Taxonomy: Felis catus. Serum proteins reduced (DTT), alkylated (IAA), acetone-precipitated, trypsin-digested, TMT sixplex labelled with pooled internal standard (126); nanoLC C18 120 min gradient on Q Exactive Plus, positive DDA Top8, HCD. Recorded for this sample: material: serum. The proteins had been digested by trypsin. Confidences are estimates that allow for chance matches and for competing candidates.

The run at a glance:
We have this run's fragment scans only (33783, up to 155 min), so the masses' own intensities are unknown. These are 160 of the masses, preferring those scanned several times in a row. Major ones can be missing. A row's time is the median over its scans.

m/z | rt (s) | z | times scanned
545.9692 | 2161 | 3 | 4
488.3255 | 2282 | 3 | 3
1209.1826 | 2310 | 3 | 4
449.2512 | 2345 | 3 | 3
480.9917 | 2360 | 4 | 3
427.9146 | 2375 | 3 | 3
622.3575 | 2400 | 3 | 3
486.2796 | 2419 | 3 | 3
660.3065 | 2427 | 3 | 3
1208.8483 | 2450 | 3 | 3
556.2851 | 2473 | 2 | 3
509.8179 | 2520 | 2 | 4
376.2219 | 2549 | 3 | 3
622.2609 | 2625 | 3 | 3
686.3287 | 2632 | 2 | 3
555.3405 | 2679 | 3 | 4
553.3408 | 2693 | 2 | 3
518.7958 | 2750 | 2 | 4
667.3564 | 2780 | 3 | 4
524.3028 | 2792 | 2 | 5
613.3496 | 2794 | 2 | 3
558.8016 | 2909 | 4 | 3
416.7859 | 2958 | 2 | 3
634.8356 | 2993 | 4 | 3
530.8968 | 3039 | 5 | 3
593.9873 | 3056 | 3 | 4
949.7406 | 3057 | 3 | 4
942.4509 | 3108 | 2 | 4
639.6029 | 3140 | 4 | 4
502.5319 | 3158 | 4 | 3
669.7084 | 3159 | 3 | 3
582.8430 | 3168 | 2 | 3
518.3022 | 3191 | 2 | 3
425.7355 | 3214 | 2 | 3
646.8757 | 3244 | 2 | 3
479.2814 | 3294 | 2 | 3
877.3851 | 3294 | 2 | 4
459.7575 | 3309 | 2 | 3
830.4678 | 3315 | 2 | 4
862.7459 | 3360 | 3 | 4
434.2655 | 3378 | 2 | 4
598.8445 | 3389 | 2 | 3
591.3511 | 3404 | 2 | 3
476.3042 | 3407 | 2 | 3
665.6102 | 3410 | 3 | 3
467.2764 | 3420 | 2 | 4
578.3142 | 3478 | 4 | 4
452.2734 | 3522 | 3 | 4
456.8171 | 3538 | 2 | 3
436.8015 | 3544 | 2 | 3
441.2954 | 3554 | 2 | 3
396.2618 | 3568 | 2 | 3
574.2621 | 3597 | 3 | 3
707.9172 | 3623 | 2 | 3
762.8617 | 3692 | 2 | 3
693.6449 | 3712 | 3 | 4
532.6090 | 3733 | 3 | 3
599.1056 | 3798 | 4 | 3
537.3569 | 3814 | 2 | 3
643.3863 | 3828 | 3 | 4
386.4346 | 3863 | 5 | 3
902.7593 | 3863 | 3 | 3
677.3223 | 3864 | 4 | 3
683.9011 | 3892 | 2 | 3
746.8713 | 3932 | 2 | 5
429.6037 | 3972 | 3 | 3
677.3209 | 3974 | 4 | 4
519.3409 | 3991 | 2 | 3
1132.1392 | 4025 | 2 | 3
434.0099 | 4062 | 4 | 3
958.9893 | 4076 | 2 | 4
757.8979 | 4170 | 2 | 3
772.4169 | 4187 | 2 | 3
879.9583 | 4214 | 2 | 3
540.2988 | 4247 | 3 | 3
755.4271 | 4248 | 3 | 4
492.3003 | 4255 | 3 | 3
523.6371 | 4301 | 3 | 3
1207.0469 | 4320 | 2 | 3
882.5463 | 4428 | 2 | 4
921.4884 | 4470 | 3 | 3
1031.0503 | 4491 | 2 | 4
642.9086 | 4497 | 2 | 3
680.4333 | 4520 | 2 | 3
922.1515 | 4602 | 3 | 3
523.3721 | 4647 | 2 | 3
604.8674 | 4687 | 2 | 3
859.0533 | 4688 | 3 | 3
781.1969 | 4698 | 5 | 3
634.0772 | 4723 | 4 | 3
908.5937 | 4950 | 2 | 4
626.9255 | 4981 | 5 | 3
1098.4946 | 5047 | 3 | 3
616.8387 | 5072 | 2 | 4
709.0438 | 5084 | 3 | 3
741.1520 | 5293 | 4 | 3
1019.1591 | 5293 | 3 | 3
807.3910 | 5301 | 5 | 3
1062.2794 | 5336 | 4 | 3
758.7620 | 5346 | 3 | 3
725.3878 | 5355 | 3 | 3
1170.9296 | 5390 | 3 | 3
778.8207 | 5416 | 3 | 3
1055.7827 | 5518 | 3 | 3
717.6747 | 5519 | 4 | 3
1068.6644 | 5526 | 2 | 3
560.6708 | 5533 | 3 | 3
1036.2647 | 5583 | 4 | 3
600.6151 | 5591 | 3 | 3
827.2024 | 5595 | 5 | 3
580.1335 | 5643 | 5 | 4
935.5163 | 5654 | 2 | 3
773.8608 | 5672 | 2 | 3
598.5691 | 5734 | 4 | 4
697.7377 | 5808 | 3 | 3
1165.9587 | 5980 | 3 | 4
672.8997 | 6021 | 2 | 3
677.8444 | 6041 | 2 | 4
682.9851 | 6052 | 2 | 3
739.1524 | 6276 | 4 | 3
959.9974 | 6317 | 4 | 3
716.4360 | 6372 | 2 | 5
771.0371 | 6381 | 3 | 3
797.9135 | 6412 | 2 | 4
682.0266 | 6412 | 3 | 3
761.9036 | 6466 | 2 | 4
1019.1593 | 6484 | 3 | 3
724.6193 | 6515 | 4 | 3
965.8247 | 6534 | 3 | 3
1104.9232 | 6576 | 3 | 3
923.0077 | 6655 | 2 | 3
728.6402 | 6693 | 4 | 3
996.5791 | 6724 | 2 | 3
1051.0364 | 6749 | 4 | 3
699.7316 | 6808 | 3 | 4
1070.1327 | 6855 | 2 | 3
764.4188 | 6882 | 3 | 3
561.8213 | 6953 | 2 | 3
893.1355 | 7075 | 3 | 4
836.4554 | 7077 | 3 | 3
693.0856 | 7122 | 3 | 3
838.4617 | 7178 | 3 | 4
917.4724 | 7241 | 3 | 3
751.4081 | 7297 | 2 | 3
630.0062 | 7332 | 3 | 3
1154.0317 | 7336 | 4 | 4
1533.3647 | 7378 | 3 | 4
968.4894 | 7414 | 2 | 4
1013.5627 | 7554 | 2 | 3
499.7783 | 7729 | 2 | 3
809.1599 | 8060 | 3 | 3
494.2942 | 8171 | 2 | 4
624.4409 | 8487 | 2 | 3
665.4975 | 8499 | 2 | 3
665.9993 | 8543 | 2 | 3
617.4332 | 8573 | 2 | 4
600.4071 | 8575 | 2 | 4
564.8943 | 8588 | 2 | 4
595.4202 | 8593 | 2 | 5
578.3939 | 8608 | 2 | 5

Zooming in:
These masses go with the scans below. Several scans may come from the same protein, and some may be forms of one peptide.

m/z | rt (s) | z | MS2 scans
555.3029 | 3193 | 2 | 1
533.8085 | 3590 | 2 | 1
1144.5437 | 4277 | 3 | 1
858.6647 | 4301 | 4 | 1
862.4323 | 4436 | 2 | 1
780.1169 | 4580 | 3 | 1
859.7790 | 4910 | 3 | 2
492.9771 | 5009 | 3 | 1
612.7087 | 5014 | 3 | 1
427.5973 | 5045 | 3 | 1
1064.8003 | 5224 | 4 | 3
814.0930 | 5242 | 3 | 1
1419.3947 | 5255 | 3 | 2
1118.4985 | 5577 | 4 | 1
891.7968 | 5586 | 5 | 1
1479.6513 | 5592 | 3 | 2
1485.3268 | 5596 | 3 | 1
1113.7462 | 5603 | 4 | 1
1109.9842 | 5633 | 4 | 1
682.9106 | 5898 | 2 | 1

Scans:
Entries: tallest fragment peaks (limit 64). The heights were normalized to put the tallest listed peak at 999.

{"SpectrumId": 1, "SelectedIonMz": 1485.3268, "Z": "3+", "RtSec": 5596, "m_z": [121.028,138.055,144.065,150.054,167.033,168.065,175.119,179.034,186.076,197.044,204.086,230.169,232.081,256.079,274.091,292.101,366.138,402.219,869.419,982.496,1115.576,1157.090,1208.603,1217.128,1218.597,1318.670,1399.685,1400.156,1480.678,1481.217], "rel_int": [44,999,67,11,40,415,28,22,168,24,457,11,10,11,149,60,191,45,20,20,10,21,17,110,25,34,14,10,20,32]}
Assignment: unassigned

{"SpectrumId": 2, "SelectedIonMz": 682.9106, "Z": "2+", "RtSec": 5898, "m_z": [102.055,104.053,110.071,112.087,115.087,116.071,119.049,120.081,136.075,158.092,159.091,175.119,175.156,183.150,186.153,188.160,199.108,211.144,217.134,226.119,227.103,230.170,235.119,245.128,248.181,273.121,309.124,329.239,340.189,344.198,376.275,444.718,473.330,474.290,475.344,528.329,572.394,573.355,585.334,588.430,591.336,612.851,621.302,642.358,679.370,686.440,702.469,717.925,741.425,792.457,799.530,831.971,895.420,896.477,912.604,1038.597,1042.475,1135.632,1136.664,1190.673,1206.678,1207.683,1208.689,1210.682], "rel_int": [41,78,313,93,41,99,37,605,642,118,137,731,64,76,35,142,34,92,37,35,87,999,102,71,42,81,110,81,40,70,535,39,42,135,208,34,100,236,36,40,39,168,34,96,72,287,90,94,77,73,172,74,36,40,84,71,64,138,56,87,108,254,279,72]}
Assignment: (tmt)-PFVIILYDR - confident, 99%
Assignments:
- imm(R-17), 112.087
- imm(F), 120.081
- imm(Y), 136.075
- y1-17, 158.092
- y1, 175.119
- whole tag, 230.170
- y2-17, 273.121
- y5^2+, 340.189
- b2, 474.290
- b3, 573.355
- y5, 679.370
- b4, 686.440
- y6, 792.457
- b5, 799.530
- b6, 912.604
- y8, 1038.597
- b8, 1190.673

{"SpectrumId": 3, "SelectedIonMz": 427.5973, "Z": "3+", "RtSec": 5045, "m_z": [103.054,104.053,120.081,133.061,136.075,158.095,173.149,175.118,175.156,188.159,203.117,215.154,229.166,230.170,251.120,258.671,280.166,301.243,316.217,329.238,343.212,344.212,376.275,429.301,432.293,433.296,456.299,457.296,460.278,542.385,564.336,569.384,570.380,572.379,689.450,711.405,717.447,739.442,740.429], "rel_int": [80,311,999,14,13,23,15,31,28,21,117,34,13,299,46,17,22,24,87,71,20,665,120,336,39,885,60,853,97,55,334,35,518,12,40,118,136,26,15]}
Assignment: (tmt)-NILFMGK(tmt) - confident, 99%
Assignments:
- imm(M), 104.053
- imm(F), 120.081
- whole tag, 230.170
- a1, 316.217
- b1, 344.212
- y1, 376.275
- a2, 429.301
- y2, 433.296
- b2, 457.296
- a3, 542.385
- y3, 564.336
- b3, 570.380
- a4, 689.450
- y4, 711.405
- b4, 717.447

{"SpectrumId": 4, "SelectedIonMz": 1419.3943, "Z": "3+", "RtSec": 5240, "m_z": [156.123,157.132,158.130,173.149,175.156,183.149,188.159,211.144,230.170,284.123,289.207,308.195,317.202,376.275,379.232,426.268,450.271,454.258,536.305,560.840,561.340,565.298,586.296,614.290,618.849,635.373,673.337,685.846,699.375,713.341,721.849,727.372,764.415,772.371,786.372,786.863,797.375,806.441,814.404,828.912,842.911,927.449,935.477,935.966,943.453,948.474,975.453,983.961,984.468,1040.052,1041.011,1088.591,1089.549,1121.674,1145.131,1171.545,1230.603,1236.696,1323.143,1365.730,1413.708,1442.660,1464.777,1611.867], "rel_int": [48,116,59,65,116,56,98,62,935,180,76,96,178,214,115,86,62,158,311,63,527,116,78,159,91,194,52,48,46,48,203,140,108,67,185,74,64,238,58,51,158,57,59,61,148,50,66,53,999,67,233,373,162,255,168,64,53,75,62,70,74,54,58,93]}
Assignment: (tmt)-SHC(cam)ISEVERDELPADLPPLAADFVEDK(tmt)EVC(cam)K(tmt) - likely, 75%
Assignments:
- internal LP-28, 183.149
- internal LP, 211.144
- whole tag, 230.170
- internal PAD, 284.123
- a1, 289.207
- internal LPP, 308.195
- b1, 317.202
- y1, 376.275
- internal PPLA, 379.232
- a2, 426.268
- internal PPLAA, 450.271
- b2, 454.258
- y2, 536.305
- y5^2+, 561.340
- internal PPLAAD, 565.298
- b3, 614.290
- y6^2+, 618.849
- y3, 635.373
- a4, 699.375
- b10-17^2+, 713.341
- b10^2+, 721.849
- b4, 727.372
- y4, 764.415
- b11^2+, 786.372
- y9^2+, 806.441
- b5, 814.404
- b12^2+, 842.911
- b6, 943.453
- b15-18^2+, 975.453
- b15^2+, 984.468
- y14^2+, 1040.052
- b16^2+, 1041.011
- y15^2+, 1088.591
- b17^2+, 1089.549
- y5, 1121.674
- y16^2+, 1145.131
- b8, 1171.545
- y6, 1236.696
- b22^2+, 1323.143
- y7, 1365.730
- precursor-17^3+, 1413.708
- y9, 1611.867

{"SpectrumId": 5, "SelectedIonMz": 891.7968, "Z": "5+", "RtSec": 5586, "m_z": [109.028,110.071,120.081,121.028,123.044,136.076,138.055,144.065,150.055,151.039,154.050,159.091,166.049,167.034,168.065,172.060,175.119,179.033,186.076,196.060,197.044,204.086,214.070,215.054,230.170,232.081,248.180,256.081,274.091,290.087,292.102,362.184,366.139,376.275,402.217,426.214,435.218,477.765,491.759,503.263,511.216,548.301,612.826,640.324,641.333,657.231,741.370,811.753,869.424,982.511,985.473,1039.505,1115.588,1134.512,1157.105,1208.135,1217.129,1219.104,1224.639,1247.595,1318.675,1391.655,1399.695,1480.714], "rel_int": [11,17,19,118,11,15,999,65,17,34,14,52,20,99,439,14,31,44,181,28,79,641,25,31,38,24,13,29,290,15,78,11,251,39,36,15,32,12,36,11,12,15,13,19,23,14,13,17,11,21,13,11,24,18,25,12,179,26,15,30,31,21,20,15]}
Assignment: (tmt)-GDTHTQILEGLGFNLTER with an N-glycan of about 2223 Da, composition not settled, taking the precursor as the M+2 isotope peak - probable, 90%
Assignments:
- imm(H), 110.071
- imm(F), 120.081
- ox HexNAc fragment, 138.055
- ox HexNAc fragment, 144.065
- ox HexNAc-2H2O, 168.065
- y1, 175.119
- ox HexNAc-H2O, 186.076
- ox HexNAc, 204.086
- whole tag, 230.170
- b5-18^2+, 362.184
- ox HexHexNAc, 366.139
- b2, 402.217
- b6-18^2+, 426.214
- b6^2+, 435.218
- b7^2+, 491.759
- b3, 503.263
- b8^2+, 548.301
- b9^2+, 612.826
- b4, 640.324
- b10^2+, 641.333
- b5, 741.370
- Y1^3+, 811.753
- b6, 869.424
- b7, 982.511
- Y0^2+, 1115.588
- Y1^2+, 1217.129
- b9, 1224.639
- Y3^2+, 1399.695
- Y4^2+, 1480.714

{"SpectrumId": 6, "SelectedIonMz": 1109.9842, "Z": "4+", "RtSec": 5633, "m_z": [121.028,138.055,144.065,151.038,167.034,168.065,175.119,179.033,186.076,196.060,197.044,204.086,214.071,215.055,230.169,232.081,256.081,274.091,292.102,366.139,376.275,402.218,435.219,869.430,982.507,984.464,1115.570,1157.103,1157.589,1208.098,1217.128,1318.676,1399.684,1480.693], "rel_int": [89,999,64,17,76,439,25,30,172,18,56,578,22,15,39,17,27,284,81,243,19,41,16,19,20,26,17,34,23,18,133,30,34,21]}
Assignment: (tmt)-GDTHTQILEGLGFN(HexNAc4Hex5NeuAc2)LTER selected as M+2 - probable, 90%
Assignments:
- ox HexNAc fragment, 138.055
- ox HexNAc fragment, 144.065
- ox HexNAc-2H2O, 168.065
- y1, 175.119
- ox HexNAc-H2O, 186.076
- ox HexNAc, 204.086
- whole tag, 230.169
- ox NeuAc-H2O, 274.091
- ox NeuAc, 292.102
- ox HexHexNAc, 366.139
- b2, 402.218
- b6^2+, 435.219
- b6, 869.430
- b7, 982.507
- Y1^2+, 1217.128
- Y2^2+, 1318.676
- Y3^2+, 1399.684

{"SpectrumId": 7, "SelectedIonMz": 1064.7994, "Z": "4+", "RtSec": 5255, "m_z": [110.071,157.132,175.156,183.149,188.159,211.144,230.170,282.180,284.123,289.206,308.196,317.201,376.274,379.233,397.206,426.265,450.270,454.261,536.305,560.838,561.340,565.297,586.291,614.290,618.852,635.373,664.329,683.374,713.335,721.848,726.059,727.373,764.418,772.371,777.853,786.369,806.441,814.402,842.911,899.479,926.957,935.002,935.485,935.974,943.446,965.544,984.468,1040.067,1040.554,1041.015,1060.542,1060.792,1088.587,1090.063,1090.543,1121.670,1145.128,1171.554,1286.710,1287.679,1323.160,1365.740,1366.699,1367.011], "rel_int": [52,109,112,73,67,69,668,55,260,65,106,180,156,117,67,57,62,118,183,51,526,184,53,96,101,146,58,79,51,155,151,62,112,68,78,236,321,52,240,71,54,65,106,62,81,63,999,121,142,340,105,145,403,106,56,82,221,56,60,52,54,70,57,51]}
Assignment: (tmt)-SHC(cam)ISEVERDELPADLPPLAADFVEDK(tmt)EVC(cam)K(tmt) - likely, 75%
Assignments:
- imm(H), 110.071
- internal LP-28, 183.149
- internal LP, 211.144
- whole tag, 230.170
- internal LPA, 282.180
- internal PAD, 284.123
- a1, 289.206
- internal LPP, 308.196
- b1, 317.201
- y1, 376.274
- internal PPLA, 379.233
- internal LPAD, 397.206
- a2, 426.265
- internal PPLAA, 450.270
- b2, 454.261
- y2, 536.305
- y5^2+, 561.340
- internal PPLAAD, 565.297
- b3, 614.290
- y6^2+, 618.852
- y3, 635.373
- b9^2+, 664.329
- y7^2+, 683.374
- b10-17^2+, 713.335
- b10^2+, 721.848
- y15^3+, 726.059
- b4, 727.373
- y4, 764.418
- b11-17^2+, 777.853
- b11^2+, 786.369
- y9^2+, 806.441
- b5, 814.402
- b12^2+, 842.911
- y11^2+, 899.479
- b14^2+, 926.957
- y12^2+, 935.002
- b6, 943.446
- b15^2+, 984.468
- y14^2+, 1040.067
- b16^2+, 1041.015
- precursor-17^4+, 1060.542
- precursor-17^4+ M+1, 1060.792
- y15^2+, 1088.587
- y5, 1121.670
- y16^2+, 1145.128
- b8, 1171.554
- b22^2+, 1323.160
- y7, 1365.740

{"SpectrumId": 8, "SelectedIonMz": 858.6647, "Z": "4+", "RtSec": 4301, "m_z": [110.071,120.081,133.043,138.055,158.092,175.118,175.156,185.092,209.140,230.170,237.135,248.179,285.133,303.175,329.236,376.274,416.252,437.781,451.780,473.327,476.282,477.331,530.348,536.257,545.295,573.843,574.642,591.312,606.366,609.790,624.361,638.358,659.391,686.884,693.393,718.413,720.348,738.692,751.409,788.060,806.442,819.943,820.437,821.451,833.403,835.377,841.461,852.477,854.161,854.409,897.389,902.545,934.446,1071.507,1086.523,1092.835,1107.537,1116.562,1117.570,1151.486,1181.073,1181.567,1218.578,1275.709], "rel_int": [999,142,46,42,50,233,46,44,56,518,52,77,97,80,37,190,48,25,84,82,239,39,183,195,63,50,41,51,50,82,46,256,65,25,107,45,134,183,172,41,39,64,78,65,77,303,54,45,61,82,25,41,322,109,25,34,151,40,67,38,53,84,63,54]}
Assignment: (tmt)-WEK(tmt)PFEPEHTTEEDFHVDEDTTVR - confident, 99%
Assignments:
- imm(H), 110.071
- imm(F), 120.081
- y1-17, 158.092
- y1, 175.118
- internal HV-28, 209.140
- whole tag, 230.170
- internal HV, 237.135
- internal FH, 285.133
- b1, 416.252
- b3^2+, 451.780
- y4, 476.282
- y9^2+, 536.257
- b2, 545.295
- b5^2+, 573.843
- y5, 591.312
- y10^2+, 609.790
- b6^2+, 638.358
- b7^2+, 686.884
- y6, 720.348
- b14^3+, 738.692
- b8^2+, 751.409
- b9^2+, 819.943
- b16^3+, 833.403
- y7, 835.377
- precursor-18^4+, 854.161
- precursor-17^4+, 854.409
- y15^2+, 897.389
- b3, 902.545
- y8, 934.446
- y9, 1071.507
- b23^3+, 1086.523
- b14^2+, 1107.537
- b15^2+, 1181.073
- b15^2+ M+1, 1181.567
- y10, 1218.578
- b6, 1275.709

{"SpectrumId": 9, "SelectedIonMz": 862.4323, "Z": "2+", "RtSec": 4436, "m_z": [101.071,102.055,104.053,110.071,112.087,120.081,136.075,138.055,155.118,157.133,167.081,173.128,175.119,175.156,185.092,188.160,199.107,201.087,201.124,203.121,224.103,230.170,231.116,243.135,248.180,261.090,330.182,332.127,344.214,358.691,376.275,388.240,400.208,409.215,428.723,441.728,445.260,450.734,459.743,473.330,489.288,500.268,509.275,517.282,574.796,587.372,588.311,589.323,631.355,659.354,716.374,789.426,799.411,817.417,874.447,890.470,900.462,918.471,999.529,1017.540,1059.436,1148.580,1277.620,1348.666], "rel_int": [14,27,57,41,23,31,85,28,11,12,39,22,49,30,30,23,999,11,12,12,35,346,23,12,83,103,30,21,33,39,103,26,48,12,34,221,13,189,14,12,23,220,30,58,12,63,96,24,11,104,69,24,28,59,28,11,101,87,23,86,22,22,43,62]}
Assignment: (tmt)-GTEAAGTTVMEAIP(ox)M - likely, 65%; else (tmt)-GTEAAGTTVMEAIPM(ox) - unlikely, 25%
Assignments (first sequence):
- imm(E), 102.055
- imm(M), 104.053
- whole tag, 230.170
- internal MEA, 332.127
- b2, 388.240
- a3, 489.288
- b3, 517.282
- b4, 588.311
- b5, 659.354
- b6, 716.374
- a7, 789.426
- b7-18, 799.411
- b7, 817.417
- a8, 890.470
- b8-18, 900.462
- b8, 918.471
- b9-18, 999.529
- b9, 1017.540
- b10, 1148.580
- b11, 1277.620
- b12, 1348.666

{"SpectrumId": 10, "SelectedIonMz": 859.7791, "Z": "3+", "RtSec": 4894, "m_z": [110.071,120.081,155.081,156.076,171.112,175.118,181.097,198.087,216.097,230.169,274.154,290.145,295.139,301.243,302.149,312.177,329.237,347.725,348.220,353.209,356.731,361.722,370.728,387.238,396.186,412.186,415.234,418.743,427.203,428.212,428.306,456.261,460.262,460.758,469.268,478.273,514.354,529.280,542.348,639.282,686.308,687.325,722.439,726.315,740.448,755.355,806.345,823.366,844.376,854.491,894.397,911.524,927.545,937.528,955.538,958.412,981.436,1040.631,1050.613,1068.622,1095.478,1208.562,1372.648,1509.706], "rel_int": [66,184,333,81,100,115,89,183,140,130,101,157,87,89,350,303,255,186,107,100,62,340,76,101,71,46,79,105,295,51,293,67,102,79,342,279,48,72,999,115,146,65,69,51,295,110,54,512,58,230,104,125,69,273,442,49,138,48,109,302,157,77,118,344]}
Assignment: (tmt)-VVNPTNTIPGFLNSAPSPDDRH - confident, 99%
Assignments:
- imm(H), 110.071
- imm(F), 120.081
- internal PG, 155.081
- y1, 156.076
- internal TN-18, 198.087
- internal TN, 216.097
- whole tag, 230.169
- a1, 301.243
- internal PGF, 302.149
- y2, 312.177
- b1, 329.237
- y7^2+, 412.186
- internal IPGF, 415.234
- y3, 427.203
- b2, 428.306
- a3, 514.354
- b3, 542.348
- y5, 639.282
- b5-18, 722.439
- y6, 726.315
- b5, 740.448
- y14^2+, 755.355
- y7-17, 806.345
- y7, 823.366
- b6, 854.491
- y8, 894.397
- a7, 927.545
- b7-18, 937.528
- b7, 955.538
- y9, 981.436
- a8, 1040.631
- b8-18, 1050.613
- b8, 1068.622
- y10, 1095.478
- y11, 1208.562
- y14, 1509.706

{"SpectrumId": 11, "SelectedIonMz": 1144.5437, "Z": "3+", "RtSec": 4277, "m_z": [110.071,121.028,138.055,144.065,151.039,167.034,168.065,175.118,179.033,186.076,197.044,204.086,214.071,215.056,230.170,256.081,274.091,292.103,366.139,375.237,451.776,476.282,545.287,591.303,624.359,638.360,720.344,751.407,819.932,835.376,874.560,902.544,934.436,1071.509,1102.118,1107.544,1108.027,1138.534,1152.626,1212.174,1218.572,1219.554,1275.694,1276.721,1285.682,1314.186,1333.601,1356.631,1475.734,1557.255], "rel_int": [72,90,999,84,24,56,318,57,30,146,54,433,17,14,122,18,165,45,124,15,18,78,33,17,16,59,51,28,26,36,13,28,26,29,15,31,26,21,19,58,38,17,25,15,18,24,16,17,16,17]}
The same neutral mass as scan 8, at another charge and at about the same time. The peaks in common include scan 8's y1, y4, y5, y6, y7, y8, y9 and y10.
Assignment: (tmt)-WEK(tmt)PFEPEHTTEEDFHVDEDTTVR - probable, 90%
Assignments:
- imm(H), 110.071
- y1, 175.118
- whole tag, 230.170
- y3, 375.237
- b3^2+, 451.776
- y4, 476.282
- b2, 545.287
- y5, 591.303
- b6^2+, 638.360
- y6, 720.344
- b8^2+, 751.407
- b9^2+, 819.932
- y7, 835.376
- a3, 874.560
- b3, 902.544
- y8, 934.436
- y9, 1071.509
- b14^2+, 1107.544
- precursor-18^3+, 1138.534
- y10, 1218.572
- b6, 1275.694
- y11, 1333.601
- b18^2+, 1356.631

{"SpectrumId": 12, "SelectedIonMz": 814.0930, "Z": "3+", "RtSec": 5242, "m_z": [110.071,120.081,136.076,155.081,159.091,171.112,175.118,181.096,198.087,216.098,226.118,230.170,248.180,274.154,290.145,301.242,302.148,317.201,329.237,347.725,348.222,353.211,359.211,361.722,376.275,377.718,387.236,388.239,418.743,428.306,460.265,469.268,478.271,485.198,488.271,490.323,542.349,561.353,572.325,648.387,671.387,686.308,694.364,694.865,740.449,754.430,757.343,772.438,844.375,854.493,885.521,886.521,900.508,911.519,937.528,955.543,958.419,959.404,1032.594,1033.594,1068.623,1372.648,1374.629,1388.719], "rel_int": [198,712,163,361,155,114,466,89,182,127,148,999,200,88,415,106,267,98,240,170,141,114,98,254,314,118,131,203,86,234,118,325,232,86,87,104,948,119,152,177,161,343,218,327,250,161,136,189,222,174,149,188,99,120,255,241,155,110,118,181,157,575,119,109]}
Against scan 10, this peptide measures about 137.06 Da lighter. Shared peaks include scan 10's b1, b2, b3, b5, b6, b7 and b8. Shifted by that mass: scan 10's y2 to 175.118 (y1 here), y3 to 290.145 (y2 here), y7 to 686.308 (y6 here), y8 to 757.343 (y7 here), y9 to 844.375 (y8 here).
Assignment: (tmt)-VVNPTNTIPGFLNSAPSPDDR - confident, 99%
Assignments:
- imm(F), 120.081
- internal PG, 155.081
- y1, 175.118
- internal TN-18, 198.087
- internal TN, 216.098
- whole tag, 230.170
- y2, 290.145
- a1, 301.242
- internal PGF, 302.148
- b1, 329.237
- b2, 428.306
- y4-17, 485.198
- b3, 542.349
- y6, 686.308
- b5, 740.449
- y7, 757.343
- y8, 844.375
- b6, 854.493
- b7-18, 937.528
- b7, 955.543
- y9, 958.419
- b8, 1068.623
- y13, 1372.648

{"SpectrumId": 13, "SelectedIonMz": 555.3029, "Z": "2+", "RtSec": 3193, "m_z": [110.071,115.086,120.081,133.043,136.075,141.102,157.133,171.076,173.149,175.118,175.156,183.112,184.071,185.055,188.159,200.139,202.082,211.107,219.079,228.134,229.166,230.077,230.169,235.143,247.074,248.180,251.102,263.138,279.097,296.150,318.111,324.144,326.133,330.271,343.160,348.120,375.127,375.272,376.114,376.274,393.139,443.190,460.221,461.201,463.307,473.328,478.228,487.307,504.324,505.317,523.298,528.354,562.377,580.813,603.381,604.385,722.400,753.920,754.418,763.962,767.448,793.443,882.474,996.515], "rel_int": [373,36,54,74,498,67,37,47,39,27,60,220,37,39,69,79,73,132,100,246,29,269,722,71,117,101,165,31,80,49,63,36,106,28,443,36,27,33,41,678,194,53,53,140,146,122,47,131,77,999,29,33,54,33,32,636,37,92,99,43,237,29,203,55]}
Assignment: INDYVEK(tmt) - confident, 99%
Assignments:
- imm(Y), 136.075
- a2, 200.139
- internal ND-28, 202.082
- b2-17, 211.107
- b2, 228.134
- internal ND, 230.077
- whole tag, 230.169
- internal YV-28, 235.143
- internal DY-28, 251.102
- internal YV, 263.138
- internal DY, 279.097
- b3-17, 326.133
- b3, 343.160
- y1, 376.274
- internal NDY, 393.139
- y2-18, 487.307
- y2, 505.317
- y3, 604.385
- y4, 767.448
- y5, 882.474
- y6, 996.515

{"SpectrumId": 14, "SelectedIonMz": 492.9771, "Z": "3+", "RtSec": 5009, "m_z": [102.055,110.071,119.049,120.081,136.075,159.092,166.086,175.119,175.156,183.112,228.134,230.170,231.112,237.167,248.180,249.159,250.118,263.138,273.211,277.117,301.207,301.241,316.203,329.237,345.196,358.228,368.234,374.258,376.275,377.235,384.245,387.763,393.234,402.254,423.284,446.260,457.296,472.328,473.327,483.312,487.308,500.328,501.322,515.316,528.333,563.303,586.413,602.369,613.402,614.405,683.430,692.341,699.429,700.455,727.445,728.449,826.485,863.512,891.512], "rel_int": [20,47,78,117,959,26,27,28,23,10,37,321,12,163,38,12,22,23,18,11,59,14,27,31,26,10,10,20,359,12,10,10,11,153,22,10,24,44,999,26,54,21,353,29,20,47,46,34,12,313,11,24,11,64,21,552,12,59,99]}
Assignment: (tmt)-ATVLNYLPK(tmt) - confident, 99%
Assignments:
- imm(Y), 136.075
- internal LN, 228.134
- whole tag, 230.170
- y2^2+, 237.167
- a1, 273.211
- b1, 301.207
- a2, 374.258
- y1, 376.275
- b2-18, 384.245
- b2, 402.254
- y2, 473.327
- b3-18, 483.312
- b3, 501.322
- y3, 586.413
- b4, 614.405
- a5, 700.455
- b5, 728.449
- y5, 863.512
- b6, 891.512

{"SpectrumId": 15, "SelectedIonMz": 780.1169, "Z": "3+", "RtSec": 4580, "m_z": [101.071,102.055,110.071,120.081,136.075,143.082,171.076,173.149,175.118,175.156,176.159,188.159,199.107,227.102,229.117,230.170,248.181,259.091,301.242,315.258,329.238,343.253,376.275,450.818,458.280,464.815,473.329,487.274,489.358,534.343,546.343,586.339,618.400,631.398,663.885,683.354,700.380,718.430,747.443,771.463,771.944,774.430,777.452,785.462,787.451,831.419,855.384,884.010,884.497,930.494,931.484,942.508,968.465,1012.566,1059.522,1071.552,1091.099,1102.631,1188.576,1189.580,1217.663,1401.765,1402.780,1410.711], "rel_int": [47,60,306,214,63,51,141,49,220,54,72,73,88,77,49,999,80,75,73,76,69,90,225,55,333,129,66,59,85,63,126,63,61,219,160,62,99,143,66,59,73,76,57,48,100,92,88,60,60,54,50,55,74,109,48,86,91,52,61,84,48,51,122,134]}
Assignment: (tmt)-VELK(tmt)PGEDLNVNFHLR - likely, 75%
Assignments:
- imm(E), 102.055
- imm(H), 110.071
- imm(F), 120.081
- y1, 175.118
- whole tag, 230.170
- a1, 301.242
- b1, 329.238
- b2, 458.280
- b4^2+, 464.815
- b8^2+, 663.885
- precursor-17^3+, 774.430
- b10^2+, 777.452
- b12^2+, 884.010
- y8, 1012.566
- y12, 1410.711

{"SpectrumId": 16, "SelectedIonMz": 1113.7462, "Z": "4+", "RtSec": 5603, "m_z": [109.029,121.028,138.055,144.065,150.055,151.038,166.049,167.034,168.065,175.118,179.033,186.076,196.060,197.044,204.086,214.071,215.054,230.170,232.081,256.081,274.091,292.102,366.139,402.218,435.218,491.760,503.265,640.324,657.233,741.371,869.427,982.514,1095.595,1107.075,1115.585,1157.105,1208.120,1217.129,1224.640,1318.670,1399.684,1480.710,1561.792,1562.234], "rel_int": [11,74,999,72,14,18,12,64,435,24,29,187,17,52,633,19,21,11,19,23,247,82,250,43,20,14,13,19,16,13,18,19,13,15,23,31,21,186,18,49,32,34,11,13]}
Assignment: (tmt)-GDTHTQILEGLGFNLTER with an N-glycan of about 2222 Da, composition not settled - probable, 90%
Assignments:
- ox HexNAc fragment, 138.055
- ox HexNAc fragment, 144.065
- ox HexNAc-2H2O, 168.065
- y1, 175.118
- ox HexNAc-H2O, 186.076
- ox HexNAc, 204.086
- whole tag, 230.170
- ox NeuAc-H2O, 274.091
- ox NeuAc, 292.102
- ox HexHexNAc, 366.139
- b2, 402.218
- b6^2+, 435.218
- b7^2+, 491.760
- b3, 503.265
- b4, 640.324
- ox HexHexNAcNeuAc, 657.233
- b5, 741.371
- b6, 869.427
- b7, 982.514
- b8, 1095.595
- Y0^2+, 1115.585
- Y1^2+, 1217.129
- b9, 1224.640
- Y2^2+, 1318.670
- Y3^2+, 1399.684
- Y4^2+, 1480.710

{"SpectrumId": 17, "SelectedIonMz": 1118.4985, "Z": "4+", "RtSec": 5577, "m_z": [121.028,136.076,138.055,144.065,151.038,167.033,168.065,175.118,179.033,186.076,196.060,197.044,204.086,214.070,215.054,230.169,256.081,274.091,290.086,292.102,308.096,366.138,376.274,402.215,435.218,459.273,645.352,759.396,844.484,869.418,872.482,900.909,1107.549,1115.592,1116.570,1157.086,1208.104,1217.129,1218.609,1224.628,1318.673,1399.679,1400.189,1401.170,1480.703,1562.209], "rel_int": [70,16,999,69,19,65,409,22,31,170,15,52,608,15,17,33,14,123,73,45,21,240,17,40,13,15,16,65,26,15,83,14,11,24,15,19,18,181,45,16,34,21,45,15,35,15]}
Assignment: (tmt)-GDTHTQILEGLGFNLTER plus an N-glycan near 2239 Da; its composition is open, taking the precursor as the M+2 isotope peak - probable, 90%
Assignments:
- ox HexNAc fragment, 138.055
- ox HexNAc fragment, 144.065
- ox HexNAc-2H2O, 168.065
- y1, 175.118
- ox HexNAc-H2O, 186.076
- ox HexNAc, 204.086
- whole tag, 230.169
- ox HexHexNAc, 366.138
- b2, 402.215
- b6^2+, 435.218
- b6, 869.418
- Y0^2+, 1115.592
- Y1^2+, 1217.129
- b9, 1224.628
- Y2^2+, 1318.673
- Y3^2+, 1399.679
- Y3^2+ M+1, 1400.189
- Y4^2+, 1480.703

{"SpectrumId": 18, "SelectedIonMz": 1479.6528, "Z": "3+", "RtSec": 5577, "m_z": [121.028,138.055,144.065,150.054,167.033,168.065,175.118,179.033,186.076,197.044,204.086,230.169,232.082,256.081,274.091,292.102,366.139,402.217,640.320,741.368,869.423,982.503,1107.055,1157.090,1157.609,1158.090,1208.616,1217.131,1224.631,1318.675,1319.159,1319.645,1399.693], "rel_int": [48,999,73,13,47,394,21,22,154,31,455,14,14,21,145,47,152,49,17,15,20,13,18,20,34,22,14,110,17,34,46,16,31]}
Assignment: (tmt)-GDTHTQILEGLGFN(HexNAc4Hex5NeuAc2)LTER selected as M+2 - probable, 90%
Assignments:
- ox HexNAc fragment, 138.055
- ox HexNAc fragment, 144.065
- ox HexNAc-2H2O, 168.065
- y1, 175.118
- ox HexNAc-H2O, 186.076
- ox HexNAc, 204.086
- whole tag, 230.169
- ox NeuAc-H2O, 274.091
- ox NeuAc, 292.102
- ox HexHexNAc, 366.139
- b2, 402.217
- b4, 640.320
- b5, 741.368
- b6, 869.423
- b7, 982.503
- Y1^2+, 1217.131
- b9, 1224.631
- Y3^2+, 1399.693

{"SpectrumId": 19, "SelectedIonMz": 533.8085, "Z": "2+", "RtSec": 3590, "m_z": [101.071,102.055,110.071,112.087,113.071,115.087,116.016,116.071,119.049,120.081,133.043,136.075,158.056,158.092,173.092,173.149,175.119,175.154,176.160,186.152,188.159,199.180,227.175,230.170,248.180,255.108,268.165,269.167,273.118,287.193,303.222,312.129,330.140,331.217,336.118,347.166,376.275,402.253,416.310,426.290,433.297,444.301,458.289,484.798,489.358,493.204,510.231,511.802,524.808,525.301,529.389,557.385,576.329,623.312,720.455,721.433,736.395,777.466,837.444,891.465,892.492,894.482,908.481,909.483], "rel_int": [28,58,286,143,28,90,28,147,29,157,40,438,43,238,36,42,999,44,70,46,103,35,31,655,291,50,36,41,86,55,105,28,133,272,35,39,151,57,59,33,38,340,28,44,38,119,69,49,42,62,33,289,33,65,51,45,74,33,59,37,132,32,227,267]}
Assignment: (tmt)-TIIYGN(deam)R - confident, 99%
Assignments:
- imm(R-17), 112.087
- imm(Y), 136.075
- y1-17, 158.092
- y1, 175.119
- internal II-28, 199.180
- internal II, 227.175
- whole tag, 230.170
- y2-17, 273.118
- a1, 303.222
- y3-17, 330.140
- b1, 331.217
- internal YGN(deam), 336.118
- y3, 347.166
- a2, 416.310
- b2-18, 426.290
- b2, 444.301
- y4-17, 493.204
- y4, 510.231
- precursor-18^2+, 524.808
- a3, 529.389
- b3, 557.385
- y5, 623.312
- b4, 720.455
- y6, 736.395
- b5, 777.466
- b6, 892.492

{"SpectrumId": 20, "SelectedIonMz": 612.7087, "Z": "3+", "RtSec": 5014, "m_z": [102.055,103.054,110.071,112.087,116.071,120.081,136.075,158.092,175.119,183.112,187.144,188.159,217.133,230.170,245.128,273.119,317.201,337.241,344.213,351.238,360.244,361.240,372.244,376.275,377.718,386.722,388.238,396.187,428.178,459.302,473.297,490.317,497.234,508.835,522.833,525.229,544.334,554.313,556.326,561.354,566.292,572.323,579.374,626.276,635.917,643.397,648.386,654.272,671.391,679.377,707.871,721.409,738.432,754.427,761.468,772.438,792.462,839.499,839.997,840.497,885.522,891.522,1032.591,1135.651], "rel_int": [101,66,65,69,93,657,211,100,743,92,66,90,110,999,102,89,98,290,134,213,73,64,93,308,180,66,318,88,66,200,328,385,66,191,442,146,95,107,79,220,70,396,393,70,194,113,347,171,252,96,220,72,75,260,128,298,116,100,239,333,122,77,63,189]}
Relative to scan 2, the neutral mass is about 471.30 Da heavier. Shared peaks include scan 2's y1, y5 and y6.
Assignment: (tmt)-NK(tmt)PFVIILYDR - confident, 99%
Assignments:
- imm(R-17), 112.087
- imm(F), 120.081
- imm(Y), 136.075
- y1-17, 158.092
- y1, 175.119
- whole tag, 230.170
- y2-17, 273.119
- b1, 344.213
- b2^2+, 351.238
- b4^2+, 473.297
- b5^2+, 522.833
- y4, 566.292
- b6^2+, 579.374
- b7^2+, 635.917
- y5, 679.377
- y6, 792.462
- y7, 891.522
- y9, 1135.651

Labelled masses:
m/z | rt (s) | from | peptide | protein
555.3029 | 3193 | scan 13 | INDYVEK(tmt) | SERPINA4
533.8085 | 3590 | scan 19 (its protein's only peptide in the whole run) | (tmt)-TIIYGN(deam)R | Ig lambda variable (A0A291NHB1) (rests on one peptide)
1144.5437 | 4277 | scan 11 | (tmt)-WEK(tmt)PFEPEHTTEEDFHVDEDTTVR | SERPINA4
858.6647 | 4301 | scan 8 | (tmt)-WEK(tmt)PFEPEHTTEEDFHVDEDTTVR | SERPINA4
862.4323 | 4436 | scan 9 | (tmt)-GTEAAGTTVMEAIP(ox)M (site uncertain) | SERPINA4
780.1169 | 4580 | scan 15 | (tmt)-VELK(tmt)PGEDLNVNFHLR (uncertain) | -
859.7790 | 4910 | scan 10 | (tmt)-VVNPTNTIPGFLNSAPSPDDRH | SERPINA4
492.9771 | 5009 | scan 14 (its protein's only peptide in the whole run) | (tmt)-ATVLNYLPK(tmt) | A2M of Bos taurus, a contaminant (rests on one peptide)
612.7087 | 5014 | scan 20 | (tmt)-NK(tmt)PFVIILYDR | SERPINA4
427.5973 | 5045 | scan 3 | (tmt)-NILFMGK(tmt) | SERPINA4
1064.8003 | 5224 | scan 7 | (tmt)-SHC(cam)ISEVERDELPADLPPLAADFVEDK(tmt)EVC(cam)K(tmt) (uncertain) | -
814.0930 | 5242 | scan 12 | (tmt)-VVNPTNTIPGFLNSAPSPDDR | SERPINA4
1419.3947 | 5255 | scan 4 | (tmt)-SHC(cam)ISEVERDELPADLPPLAADFVEDK(tmt)EVC(cam)K(tmt) (uncertain) | -
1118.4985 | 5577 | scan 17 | (tmt)-GDTHTQILEGLGFNLTER with an N-glycan of about 2239 Da, composition not settled, taking the precursor as the M+2 isotope peak | SERPINA4
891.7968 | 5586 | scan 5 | (tmt)-GDTHTQILEGLGFNLTER carrying about 2223 Da of N-glycan of unsettled composition, taking the precursor as the M+2 isotope peak | SERPINA4
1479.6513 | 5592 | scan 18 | (tmt)-GDTHTQILEGLGFN(HexNAc4Hex5NeuAc2)LTER selected as M+2 | SERPINA4
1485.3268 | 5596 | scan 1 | no label | -
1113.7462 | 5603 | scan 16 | (tmt)-GDTHTQILEGLGFNLTER, glycosylated (about 2222 Da of glycan, composition uncertain) | SERPINA4
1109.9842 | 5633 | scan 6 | (tmt)-GDTHTQILEGLGFN(HexNAc4Hex5NeuAc2)LTER selected as M+2 | SERPINA4
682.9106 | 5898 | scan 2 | (tmt)-PFVIILYDR | SERPINA4

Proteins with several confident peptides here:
- Scans 2, 3, 5, 6, 8, 9, 10, 11, 12, 13, 16, 17, 18 and 20: 9 peptides of Serpin domain-containing protein (SERPINA4, A0ABI7Y024). These scans cover residues 161-178, 248-254, 285-308, 435-449, 458-468 and 472-500 of its 500 residues.